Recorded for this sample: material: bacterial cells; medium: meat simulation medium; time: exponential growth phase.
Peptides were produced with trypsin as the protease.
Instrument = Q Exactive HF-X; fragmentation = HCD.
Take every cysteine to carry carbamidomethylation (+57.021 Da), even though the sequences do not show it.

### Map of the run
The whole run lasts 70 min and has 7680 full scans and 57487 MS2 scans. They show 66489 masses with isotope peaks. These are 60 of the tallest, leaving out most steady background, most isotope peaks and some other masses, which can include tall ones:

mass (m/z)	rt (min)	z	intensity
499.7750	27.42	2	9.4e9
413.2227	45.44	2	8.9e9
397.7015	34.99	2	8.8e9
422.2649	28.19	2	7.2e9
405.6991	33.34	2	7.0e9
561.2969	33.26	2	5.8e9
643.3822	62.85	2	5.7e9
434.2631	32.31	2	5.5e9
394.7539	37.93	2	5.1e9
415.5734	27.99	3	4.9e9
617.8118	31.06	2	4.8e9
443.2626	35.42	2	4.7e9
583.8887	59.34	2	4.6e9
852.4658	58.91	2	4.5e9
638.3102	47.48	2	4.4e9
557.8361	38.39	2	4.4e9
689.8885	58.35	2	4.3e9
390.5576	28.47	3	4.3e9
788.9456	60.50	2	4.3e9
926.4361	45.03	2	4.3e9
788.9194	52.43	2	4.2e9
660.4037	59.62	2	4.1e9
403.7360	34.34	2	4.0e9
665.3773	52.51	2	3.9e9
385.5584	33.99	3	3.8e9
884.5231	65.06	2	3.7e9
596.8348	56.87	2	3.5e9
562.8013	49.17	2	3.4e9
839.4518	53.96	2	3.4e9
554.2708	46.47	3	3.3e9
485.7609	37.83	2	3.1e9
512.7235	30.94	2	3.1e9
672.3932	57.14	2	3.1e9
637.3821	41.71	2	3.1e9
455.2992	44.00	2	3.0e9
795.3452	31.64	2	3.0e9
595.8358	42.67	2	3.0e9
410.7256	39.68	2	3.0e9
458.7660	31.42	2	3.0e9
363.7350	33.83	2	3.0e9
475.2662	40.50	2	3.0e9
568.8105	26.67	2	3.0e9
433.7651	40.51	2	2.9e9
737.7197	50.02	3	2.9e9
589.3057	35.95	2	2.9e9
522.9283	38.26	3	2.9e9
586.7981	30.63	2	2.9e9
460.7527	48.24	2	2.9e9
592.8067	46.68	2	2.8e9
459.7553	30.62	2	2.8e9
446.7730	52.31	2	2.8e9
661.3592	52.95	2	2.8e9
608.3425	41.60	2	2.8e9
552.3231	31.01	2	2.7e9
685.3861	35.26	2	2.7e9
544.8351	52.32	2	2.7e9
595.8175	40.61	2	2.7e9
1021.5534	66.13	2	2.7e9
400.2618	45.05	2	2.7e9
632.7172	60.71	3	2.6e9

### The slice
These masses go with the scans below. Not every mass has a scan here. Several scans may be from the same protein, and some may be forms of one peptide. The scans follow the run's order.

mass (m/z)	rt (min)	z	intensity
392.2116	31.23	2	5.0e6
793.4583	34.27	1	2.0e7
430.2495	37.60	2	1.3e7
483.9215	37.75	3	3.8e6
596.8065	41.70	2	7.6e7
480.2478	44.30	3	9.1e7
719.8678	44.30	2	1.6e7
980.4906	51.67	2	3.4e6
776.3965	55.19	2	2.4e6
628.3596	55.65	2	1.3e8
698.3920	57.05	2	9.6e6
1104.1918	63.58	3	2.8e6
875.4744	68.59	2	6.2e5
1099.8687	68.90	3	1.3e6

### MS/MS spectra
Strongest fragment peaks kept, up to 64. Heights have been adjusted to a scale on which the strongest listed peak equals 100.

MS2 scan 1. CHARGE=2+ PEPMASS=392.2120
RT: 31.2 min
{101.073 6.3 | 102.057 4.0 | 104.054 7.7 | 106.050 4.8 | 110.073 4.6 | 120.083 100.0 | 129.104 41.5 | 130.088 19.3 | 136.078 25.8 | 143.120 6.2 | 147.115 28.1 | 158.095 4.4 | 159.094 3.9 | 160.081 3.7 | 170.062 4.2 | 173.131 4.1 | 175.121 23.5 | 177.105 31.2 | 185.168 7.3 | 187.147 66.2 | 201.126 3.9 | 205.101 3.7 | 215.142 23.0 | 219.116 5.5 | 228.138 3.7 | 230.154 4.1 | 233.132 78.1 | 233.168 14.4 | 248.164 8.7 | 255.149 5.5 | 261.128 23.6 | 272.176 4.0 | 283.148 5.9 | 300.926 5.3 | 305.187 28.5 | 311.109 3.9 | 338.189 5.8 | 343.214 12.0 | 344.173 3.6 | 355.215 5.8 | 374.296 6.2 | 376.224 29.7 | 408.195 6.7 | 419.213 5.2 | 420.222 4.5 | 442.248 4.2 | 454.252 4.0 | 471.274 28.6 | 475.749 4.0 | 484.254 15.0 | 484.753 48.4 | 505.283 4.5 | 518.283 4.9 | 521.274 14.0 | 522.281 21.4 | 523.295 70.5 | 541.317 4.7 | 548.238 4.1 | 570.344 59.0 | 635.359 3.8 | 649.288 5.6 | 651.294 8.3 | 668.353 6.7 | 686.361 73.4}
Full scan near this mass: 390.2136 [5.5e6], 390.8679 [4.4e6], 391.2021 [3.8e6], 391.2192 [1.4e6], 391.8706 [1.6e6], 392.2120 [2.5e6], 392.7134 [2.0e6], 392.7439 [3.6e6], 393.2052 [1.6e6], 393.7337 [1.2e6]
Ion assignments: 120.083 immonium F, 233.132 a2, 686.361 y6, 523.295 y5, 129.104 y1-H2O, 376.224 y4, 305.187 y3, 147.115 y1, 136.078 immonium Y, 261.128 b2, 130.088 y1-NH3, 248.164 y2, 408.195 b3, 668.353 y6-H2O, 219.116 int FA, 505.283 y5-H2O, 230.154 y2-H2O
What it could be:
1. PYFAGTK (confidence 99%)
From: Glycerol kinase (glpK, A0A1D2L3N7)

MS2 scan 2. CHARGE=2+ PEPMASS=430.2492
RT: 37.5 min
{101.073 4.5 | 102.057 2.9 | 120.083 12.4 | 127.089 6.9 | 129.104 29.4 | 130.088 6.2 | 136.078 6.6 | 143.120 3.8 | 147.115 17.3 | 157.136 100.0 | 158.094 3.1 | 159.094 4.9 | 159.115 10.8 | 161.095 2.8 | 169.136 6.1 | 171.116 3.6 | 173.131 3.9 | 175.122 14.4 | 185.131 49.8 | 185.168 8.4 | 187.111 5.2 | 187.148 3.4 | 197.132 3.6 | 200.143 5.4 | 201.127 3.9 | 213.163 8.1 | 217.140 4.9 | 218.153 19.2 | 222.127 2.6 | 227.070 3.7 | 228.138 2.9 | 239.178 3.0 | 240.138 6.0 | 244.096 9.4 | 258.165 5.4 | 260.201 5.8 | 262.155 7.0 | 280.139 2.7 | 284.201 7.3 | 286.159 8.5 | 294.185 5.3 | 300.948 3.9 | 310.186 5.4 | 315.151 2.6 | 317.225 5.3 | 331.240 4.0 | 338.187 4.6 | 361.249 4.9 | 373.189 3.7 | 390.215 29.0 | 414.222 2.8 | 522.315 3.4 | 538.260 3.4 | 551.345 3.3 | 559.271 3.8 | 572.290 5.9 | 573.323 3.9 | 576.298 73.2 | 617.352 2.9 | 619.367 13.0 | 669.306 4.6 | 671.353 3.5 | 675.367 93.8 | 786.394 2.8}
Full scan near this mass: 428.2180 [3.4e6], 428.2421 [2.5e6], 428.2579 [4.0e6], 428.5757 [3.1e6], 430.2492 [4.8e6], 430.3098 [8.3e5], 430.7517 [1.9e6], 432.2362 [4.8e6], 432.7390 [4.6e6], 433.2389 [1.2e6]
Ion assignments: 157.136 a2, 675.367 y5, 576.298 y4, 185.131 b2, 390.215 y3, 175.122 y1, 286.159 int VW, 185.168 int IV-CO, 213.163 int IV, 284.201 b3, 262.155 y2, 258.165 int VW-CO, 159.094 immonium W, 338.187 y5^2, 101.073 immonium Q, 559.271 y4-NH3, 373.189 y3-NH3, 158.094 y1-NH3, 414.222 int VWQ, 280.139 y4-NH3^2, 315.151 int WQ
What it could be:
1. AIVWQSR (confidence 98%)
From: Glycerol kinase (glpK, A0A1D2L3N7)

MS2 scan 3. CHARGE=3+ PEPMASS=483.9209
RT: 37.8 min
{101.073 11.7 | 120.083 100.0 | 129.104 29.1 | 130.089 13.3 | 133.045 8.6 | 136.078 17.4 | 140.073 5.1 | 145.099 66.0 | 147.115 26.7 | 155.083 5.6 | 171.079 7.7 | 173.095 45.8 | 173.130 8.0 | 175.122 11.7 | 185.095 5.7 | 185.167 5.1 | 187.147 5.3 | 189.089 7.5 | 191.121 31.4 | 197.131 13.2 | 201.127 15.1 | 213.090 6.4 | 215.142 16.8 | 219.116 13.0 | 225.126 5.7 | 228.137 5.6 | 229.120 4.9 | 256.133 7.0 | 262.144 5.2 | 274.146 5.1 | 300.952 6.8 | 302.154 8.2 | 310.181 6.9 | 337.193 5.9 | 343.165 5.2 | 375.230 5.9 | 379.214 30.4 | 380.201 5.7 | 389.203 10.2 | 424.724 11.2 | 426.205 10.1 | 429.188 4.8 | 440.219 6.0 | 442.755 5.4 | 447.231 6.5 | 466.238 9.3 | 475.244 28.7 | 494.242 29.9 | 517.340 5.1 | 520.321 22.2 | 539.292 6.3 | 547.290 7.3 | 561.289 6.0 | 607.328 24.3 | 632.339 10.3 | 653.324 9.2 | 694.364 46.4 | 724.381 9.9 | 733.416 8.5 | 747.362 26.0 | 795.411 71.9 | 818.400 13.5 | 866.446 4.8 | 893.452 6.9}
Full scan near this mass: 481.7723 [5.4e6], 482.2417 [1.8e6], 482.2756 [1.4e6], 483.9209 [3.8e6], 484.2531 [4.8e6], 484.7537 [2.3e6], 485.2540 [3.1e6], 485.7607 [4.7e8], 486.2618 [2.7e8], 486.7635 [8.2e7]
Ion assignments: 129.104 y1-H2O, 147.115 y1, 130.089 y1-NH3, 101.073 a1, 426.205 b4-H2O, 133.045 immonium C(cam), 733.416 y6, 893.452 y7, 447.231 y7^2, 213.090 b2-NH3, 539.292 b5-H2O, 561.289 y9^2, 517.340 y4
What it could be:
1. QTVDICTDLKEK (confidence 90%)
From: Glycerol kinase (glpK, A0A1D2L3N7)

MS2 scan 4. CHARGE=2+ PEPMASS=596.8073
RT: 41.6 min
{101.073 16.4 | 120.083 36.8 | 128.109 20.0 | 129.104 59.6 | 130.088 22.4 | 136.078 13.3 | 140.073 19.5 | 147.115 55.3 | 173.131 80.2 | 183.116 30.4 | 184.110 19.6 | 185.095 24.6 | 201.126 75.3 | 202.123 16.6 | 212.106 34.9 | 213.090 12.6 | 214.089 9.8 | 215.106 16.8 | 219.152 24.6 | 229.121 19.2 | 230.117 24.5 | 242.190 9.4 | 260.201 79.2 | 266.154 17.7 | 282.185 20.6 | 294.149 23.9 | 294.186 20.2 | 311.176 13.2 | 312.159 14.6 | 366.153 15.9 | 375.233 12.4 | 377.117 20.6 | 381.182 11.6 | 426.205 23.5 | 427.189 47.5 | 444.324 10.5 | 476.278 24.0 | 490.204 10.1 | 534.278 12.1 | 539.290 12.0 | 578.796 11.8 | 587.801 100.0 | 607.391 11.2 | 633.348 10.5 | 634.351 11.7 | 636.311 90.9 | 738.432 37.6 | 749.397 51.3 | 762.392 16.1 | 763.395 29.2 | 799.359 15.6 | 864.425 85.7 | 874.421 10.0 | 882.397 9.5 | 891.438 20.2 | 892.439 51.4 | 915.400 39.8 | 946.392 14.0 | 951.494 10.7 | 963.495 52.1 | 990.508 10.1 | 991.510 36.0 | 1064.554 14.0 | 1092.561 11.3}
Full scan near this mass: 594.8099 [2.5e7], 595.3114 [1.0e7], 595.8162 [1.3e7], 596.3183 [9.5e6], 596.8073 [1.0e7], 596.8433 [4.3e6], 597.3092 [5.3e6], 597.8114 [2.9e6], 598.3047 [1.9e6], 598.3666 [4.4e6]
Relative to scan 3, this peptide measures about 257.14 Da lighter. Recurring here: scan 3's y1. Shifted by that mass: scan 3's y4 to 260.201 (y2 here), y6 to 476.278 (y4 here), y7 to 636.311 (y5 here).
Ion assignments: 587.801 parent-H2O^2, 636.311 y5, 864.425 y7, 260.201 y2, 129.104 y1-H2O, 147.115 y1, 963.495 y8, 749.397 y6, 427.189 b4-NH3, 915.400 b8-H2O, 212.106 b2-H2O, 230.117 b2, 476.278 y4, 426.205 b4-H2O, 130.088 y1-NH3, 377.117 int CTD, 229.121 int DI, 215.106 int VD, 202.123 a2, 101.073 a1, 312.159 b3-NH3, 1064.554 y9, 311.176 b3-H2O, 213.090 b2-NH3, 375.233 y3, 539.290 b5-H2O, 490.204 int DICT, 242.190 y2-H2O
What it could be:
1. QTVDICTDLK (confidence 99%)
From: Glycerol kinase (glpK, A0A1D2L3N7)
Probable co-eluting peptide: VTVEEVNAAMK, 2+, precursor 595.82. Ions: 201.126 b2, 534.278 y5, 633.348 y6, 762.392 y7, 891.438 y8, 990.508 y9

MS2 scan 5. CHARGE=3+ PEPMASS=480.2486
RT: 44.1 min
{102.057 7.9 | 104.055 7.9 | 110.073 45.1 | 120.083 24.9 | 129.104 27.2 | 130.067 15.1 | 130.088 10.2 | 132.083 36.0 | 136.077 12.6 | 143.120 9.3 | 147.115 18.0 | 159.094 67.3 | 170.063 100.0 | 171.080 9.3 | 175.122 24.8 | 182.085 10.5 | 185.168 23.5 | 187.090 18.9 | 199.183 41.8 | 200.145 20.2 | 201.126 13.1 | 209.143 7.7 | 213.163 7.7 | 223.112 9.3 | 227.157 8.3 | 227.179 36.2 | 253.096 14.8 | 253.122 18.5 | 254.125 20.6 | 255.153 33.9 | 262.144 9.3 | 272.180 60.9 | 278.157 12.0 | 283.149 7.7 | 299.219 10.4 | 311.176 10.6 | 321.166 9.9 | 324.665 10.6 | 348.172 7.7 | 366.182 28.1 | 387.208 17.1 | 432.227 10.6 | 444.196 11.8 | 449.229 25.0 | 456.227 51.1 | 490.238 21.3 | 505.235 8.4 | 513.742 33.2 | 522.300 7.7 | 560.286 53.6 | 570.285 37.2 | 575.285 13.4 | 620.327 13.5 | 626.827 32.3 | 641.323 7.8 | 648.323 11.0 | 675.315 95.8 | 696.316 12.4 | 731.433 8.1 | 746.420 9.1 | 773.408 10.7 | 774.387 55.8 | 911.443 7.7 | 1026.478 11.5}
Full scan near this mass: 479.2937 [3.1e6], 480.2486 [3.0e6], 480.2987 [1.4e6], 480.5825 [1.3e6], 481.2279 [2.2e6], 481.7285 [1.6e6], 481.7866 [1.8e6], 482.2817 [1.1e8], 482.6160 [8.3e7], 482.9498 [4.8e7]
Ion assignments: 675.315 y6, 159.094 immonium W, 272.180 a2, 774.387 y7, 560.286 y5, 456.227 y8^2, 110.073 immonium H, 199.183 int IL-CO, 570.285 y10^2, 227.179 int IL, 513.742 y9^2, 626.827 y11^2, 366.182 int LDH, 175.122 y1, 253.096 int DH, 1026.478 y9, 432.227 y3, 102.057 immonium E, 911.443 y8
What it could be:
1. WILDHVDGAQER (confidence 99%)
From: Glycerol kinase (glpK, A0A1D2L3N7)

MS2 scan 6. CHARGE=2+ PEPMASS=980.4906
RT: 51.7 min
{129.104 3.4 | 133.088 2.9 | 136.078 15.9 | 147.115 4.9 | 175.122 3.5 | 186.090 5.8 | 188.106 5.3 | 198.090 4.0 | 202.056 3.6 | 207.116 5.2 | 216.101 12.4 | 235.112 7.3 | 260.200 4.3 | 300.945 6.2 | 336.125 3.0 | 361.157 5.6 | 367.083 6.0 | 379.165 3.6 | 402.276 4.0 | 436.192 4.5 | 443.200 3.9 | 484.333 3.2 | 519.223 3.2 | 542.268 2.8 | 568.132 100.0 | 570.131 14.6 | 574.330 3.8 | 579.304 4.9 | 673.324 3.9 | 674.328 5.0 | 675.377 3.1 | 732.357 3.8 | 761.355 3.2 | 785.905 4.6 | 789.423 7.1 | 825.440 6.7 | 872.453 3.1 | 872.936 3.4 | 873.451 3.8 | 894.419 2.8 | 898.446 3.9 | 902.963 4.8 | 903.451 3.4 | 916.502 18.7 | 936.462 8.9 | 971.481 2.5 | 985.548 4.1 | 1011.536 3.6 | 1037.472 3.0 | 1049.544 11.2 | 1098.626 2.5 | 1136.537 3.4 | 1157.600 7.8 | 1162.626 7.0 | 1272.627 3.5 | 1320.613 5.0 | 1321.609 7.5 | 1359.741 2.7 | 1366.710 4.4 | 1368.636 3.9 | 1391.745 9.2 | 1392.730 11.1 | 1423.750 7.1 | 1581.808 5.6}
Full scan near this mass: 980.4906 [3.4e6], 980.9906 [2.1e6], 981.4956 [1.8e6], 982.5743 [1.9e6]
Ion assignments: 136.078 immonium Y, 216.101 b2, 1049.544 y10, 936.462 y9, 789.423 y8, 1423.750 y14, 1162.626 y11, 1581.808 y16, 361.157 b3-H2O, 188.106 a2, 147.115 y1, 436.192 b4, 1366.710 y13, 260.200 y2, 985.548 y10-CH4SO, 198.090 b2-H2O, 402.276 y4, 1368.636 b13-H2O, 574.330 y6, 379.165 b3, 872.936 y17^2, 129.104 y1-H2O, 519.223 b5-H2O, 872.453 y9-CH4SO, 675.377 y7, 894.419 b9-NH3, 1359.741 y14-CH4SO, 1098.626 y11-CH4SO, 971.481 parent-H2O^2
What it could be:
1. NTYGTGGFLLM[+15.9949]NTGDAAIK (confidence 99%)
From: Glycerol kinase (glpK, A0A1D2L3N7)

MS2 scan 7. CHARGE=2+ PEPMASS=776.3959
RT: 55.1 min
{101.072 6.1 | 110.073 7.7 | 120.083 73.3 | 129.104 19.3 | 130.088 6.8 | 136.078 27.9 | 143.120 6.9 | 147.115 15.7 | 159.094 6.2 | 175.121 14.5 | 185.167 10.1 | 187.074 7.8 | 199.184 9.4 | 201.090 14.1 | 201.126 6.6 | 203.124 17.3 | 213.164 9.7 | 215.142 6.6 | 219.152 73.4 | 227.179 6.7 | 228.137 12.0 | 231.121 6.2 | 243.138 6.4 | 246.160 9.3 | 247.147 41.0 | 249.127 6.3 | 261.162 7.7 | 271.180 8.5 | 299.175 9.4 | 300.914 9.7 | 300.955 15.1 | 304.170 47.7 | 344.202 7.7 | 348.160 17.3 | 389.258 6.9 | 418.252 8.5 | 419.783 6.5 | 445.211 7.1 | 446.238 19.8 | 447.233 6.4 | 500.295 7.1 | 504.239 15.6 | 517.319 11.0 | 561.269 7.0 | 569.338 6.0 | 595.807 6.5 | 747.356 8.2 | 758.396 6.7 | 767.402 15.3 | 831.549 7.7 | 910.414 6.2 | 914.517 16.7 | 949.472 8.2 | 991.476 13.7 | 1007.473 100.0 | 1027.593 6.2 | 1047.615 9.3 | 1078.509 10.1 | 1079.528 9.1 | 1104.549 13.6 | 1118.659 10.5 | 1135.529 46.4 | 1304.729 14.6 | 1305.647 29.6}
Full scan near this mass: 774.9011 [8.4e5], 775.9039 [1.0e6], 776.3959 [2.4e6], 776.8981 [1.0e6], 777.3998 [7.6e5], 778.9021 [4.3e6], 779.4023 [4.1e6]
Ion assignments: 1007.473 y8, 219.152 a2, 120.083 immonium F, 304.170 b3, 1135.529 y10, 247.147 b2, 1305.647 y12, 136.078 immonium Y, 446.238 y4, 504.239 y8^2, 175.121 y1, 201.090 int AE, 228.137 int GLG, 1078.509 y9, 299.175 int GLGA, 246.160 y2, 747.356 y6, 187.074 int DA, 561.269 y5, 159.094 immonium W, 910.414 y7
What it could be:
1. FVGLGAPYWDAEAR (confidence 99%)
From: Glycerol kinase (glpK, A0A1D2L3N7)

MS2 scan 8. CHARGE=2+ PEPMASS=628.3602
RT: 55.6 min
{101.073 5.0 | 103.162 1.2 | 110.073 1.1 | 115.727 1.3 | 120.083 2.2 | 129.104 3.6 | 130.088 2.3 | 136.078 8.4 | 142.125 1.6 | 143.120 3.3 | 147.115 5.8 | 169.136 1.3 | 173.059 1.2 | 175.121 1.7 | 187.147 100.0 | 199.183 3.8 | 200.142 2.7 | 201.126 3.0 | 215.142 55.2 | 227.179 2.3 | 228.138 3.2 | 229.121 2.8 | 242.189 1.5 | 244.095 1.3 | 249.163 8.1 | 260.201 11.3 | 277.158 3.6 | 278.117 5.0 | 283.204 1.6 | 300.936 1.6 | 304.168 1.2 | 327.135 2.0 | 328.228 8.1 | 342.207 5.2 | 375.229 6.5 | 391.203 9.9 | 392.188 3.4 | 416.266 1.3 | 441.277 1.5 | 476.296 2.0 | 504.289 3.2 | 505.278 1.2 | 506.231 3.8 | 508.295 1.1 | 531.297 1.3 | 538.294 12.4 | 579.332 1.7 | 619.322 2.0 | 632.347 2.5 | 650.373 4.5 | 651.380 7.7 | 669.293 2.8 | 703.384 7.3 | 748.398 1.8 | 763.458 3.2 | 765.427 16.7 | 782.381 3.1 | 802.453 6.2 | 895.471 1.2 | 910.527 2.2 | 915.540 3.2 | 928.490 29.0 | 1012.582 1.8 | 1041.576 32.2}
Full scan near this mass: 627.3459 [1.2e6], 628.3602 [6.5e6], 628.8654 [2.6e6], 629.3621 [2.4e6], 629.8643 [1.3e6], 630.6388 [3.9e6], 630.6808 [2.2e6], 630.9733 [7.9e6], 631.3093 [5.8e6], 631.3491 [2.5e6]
Ion assignments: 187.147 a2, 215.142 b2, 1041.576 y8, 928.490 y7, 765.427 y6, 538.294 y4, 260.201 y2, 391.203 int LYN, 136.078 immonium Y, 249.163 int LY-CO, 328.228 b3, 651.380 y5, 375.229 y3, 147.115 y1, 278.117 int YN, 199.183 int LL-CO, 506.231 int NIYD, 129.104 y1-H2O, 277.158 int LY, 392.188 int IYD, 228.138 int NI, 504.289 int LLYN, 201.126 int DL-CO, 229.121 int DL, 200.142 int NI-CO, 130.088 y1-NH3, 227.179 int LL, 748.398 y6-NH3, 242.189 y2-H2O
What it could be:
1. TLLYNIYDLK (confidence 99%)
From: Glycerol kinase (glpK, A0A1D2L3N7)
Probable co-eluting peptide: NGATFIAASFVR, 2+, precursor 627.34. Ions: 175.121 y1, 508.295 y4, 579.332 y5, 650.373 y6, 763.458 y7, 910.527 y8

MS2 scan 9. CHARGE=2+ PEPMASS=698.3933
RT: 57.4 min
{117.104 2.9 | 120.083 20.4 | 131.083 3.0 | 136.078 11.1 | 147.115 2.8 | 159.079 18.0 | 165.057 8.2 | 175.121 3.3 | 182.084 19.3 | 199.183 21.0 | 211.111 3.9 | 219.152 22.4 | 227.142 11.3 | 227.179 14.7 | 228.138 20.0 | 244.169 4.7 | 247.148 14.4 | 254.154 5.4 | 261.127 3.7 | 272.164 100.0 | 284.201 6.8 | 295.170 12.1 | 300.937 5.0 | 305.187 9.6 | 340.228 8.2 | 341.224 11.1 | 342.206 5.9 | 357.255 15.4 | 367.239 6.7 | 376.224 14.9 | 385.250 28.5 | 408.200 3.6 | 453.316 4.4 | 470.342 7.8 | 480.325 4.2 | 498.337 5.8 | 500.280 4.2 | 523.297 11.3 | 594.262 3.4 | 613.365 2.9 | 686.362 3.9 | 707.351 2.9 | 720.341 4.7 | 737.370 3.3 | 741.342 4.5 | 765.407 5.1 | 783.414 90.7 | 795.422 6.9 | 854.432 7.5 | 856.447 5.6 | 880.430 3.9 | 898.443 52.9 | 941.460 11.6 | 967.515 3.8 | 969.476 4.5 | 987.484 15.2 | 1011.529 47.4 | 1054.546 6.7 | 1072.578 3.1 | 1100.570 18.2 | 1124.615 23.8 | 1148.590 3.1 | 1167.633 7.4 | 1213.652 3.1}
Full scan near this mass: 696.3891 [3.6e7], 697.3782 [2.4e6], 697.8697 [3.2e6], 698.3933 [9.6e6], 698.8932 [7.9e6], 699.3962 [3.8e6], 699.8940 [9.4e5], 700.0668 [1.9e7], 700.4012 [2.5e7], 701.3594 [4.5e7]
Compared with scan 1, the neutral mass is about 612.36 Da heavier. Shared peaks include that scan's y1, y3, y4, y5 and y6.
Ion assignments: 272.164 b3, 783.414 y7, 898.443 y8, 1011.529 y9, 385.250 b4, 1124.615 y10, 199.183 int LL-CO, 120.083 immonium F, 159.079 b2, 357.255 a4, 376.224 y4, 227.179 int LL, 523.297 y5, 136.078 immonium Y, 305.187 y3, 470.342 a5, 284.201 int GLL, 367.239 b4-H2O, 342.206 int LLD, 498.337 b5, 254.154 b3-H2O, 765.407 y7-H2O, 244.169 a3, 480.325 b5-H2O, 686.362 y6, 880.430 y8-H2O, 261.127 int PY, 408.200 int PYF, 131.083 a2, 613.365 b6, 147.115 y1
What it could be:
1. TGLLLDPYFAGTK (confidence 99%)
From: Glycerol kinase (glpK, A0A1D2L3N7)

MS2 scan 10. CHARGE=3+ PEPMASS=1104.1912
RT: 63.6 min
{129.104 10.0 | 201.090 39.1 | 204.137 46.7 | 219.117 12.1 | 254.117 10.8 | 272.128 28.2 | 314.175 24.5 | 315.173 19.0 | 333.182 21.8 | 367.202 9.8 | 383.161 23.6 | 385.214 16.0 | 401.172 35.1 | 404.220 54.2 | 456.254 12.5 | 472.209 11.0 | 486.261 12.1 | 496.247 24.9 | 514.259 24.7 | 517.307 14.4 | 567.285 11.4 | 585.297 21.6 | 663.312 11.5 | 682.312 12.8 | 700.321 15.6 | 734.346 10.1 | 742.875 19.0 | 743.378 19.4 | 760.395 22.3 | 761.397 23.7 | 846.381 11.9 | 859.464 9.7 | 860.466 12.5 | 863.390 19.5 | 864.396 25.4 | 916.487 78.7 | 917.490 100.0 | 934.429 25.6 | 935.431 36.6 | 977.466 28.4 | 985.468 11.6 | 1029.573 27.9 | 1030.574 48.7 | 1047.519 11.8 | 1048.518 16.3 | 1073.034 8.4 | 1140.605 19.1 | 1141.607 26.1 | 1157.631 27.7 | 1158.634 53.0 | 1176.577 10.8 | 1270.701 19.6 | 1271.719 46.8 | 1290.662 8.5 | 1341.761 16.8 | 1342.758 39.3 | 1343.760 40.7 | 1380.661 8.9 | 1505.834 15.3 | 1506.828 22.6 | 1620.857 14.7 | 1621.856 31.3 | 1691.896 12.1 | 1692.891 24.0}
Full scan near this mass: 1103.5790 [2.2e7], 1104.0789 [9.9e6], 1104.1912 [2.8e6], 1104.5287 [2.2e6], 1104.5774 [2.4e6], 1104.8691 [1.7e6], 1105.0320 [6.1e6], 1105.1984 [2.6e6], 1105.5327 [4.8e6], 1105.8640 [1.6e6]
Ion assignments: 204.137 y2, 977.466 y17^2, 315.173 y5^2, 129.104 y1-H2O, 367.202 y3, 1380.661 y12
What it could be:
1. WDNELLEMLNVPESM[+15.9949]LPEVHDSSYVYGK (confidence 55%)
From: Glycerol kinase (glpK, A0A1D2L3N7), if the peptide is right

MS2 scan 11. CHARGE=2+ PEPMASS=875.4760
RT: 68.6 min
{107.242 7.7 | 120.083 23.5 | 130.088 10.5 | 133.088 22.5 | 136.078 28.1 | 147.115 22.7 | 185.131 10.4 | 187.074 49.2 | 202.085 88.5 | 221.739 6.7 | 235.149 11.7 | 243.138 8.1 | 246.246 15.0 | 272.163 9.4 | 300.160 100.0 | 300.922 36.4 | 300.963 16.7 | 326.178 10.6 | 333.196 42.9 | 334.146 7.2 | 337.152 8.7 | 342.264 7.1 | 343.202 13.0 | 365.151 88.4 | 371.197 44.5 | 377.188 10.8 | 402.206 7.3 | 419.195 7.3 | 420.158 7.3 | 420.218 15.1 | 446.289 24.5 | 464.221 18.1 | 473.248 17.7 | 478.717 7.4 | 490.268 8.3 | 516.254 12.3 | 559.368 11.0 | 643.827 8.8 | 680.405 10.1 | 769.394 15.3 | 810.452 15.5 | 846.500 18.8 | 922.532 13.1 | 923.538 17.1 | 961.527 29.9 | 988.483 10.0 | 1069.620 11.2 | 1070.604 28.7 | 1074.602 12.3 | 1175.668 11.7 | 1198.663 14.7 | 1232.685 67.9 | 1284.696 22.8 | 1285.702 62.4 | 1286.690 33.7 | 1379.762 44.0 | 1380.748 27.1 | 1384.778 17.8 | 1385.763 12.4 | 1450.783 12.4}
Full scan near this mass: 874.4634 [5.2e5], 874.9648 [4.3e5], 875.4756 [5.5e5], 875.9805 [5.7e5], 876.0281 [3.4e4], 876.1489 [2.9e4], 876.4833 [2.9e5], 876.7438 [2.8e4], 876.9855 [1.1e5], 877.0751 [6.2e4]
Ion assignments: 300.160 b3, 1232.685 y10, 187.074 b2, 371.197 b4, 1379.762 y11, 333.196 y2, 961.527 y7, 120.083 immonium F, 147.115 y1, 846.500 y6, 343.202 a4, 1450.783 y12, 516.254 int IDTW, 1175.668 y9, 559.368 y4, 377.188 int AFGT, 130.088 y1-NH3, 272.163 a3
What it could be:
1. GELAFGTIDTWLIWK (confidence 99%)
From: Glycerol kinase (glpK, A0A1D2L3N7)

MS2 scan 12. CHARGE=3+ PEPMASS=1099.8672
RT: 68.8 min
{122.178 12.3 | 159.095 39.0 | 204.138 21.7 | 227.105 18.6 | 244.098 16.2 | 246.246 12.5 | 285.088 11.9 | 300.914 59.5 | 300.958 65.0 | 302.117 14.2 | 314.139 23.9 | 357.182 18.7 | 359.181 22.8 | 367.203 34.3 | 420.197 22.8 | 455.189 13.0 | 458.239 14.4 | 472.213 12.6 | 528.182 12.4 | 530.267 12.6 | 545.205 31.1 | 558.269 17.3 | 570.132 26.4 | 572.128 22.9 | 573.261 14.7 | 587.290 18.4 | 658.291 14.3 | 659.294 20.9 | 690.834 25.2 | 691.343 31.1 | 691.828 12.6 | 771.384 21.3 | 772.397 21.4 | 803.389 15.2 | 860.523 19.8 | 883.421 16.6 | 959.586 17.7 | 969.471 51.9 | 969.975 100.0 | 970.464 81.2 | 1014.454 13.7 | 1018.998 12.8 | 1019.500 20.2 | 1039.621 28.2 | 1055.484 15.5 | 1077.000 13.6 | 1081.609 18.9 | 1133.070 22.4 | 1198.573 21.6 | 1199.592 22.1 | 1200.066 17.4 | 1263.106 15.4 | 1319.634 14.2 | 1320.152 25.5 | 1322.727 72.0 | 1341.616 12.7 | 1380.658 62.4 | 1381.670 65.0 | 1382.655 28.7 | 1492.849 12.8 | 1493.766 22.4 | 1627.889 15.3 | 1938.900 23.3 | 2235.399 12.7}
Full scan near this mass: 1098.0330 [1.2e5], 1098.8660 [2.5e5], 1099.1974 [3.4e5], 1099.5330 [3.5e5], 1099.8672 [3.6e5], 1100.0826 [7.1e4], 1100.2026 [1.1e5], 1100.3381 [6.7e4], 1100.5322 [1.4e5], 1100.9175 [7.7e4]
Ion assignments: 969.975 y17^2 13C, 1381.670 y12 13C, 1380.658 y12, 969.471 y17^2, 159.095 immonium W, 367.203 y3, 545.205 b4, 690.834 y12^2, 314.139 int PES, 204.138 y2, 1198.573 y21^2, 771.384 b6, 659.294 b5 13C, 1019.500 y18^2 13C, 357.182 int NEL, 558.269 int PESML, 1055.484 y9, 1263.106 y22^2, 658.291 b5, 1319.634 y23^2, 302.117 b2, 1018.998 y18^2, 1341.616 b11-NH3, 472.213 int DNEL, 528.182 b4-NH3
What it could be:
1. WDNELLEMLN[+0.9840]VPESMLPEVHDSSYVYGK selected as M+2 (confidence 90%)
From: Glycerol kinase (glpK, A0A1D2L3N7)

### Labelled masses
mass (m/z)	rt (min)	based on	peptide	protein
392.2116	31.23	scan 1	PYFAGTK	glpK
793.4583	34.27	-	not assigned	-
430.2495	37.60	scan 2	AIVWQSR	glpK
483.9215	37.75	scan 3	QTVDICTDLKEK	glpK
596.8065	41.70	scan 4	QTVDICTDLK	glpK
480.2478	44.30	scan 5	WILDHVDGAQER	glpK
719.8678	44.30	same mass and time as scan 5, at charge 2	WILDHVDGAQER	glpK
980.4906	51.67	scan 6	NTYGTGGFLLM[+15.9949]NTGDAAIK	glpK
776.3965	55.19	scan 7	FVGLGAPYWDAEAR	glpK
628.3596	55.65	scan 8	TLLYNIYDLK	glpK
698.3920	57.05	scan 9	TGLLLDPYFAGTK	glpK
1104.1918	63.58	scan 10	WDNELLEMLNVPESM[+15.9949]LPEVHDSSYVYGK (uncertain)	glpK, if the peptide is right
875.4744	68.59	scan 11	GELAFGTIDTWLIWK	glpK
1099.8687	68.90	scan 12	WDNELLEMLN[+0.9840]VPESMLPEVHDSSYVYGK selected as M+2	glpK

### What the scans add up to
- Scans 1, 2, 3, 4, 5, 6, 7, 8, 9, 11 and 12: 11 peptides of Glycerol kinase (glpK, A0A1D2L3N7). These scans cover residues 100-118, 128-140, 143-154, 158-172, 189-226, 263-281 and 348-361 of its 497 residues. Scan 10 may belong here too.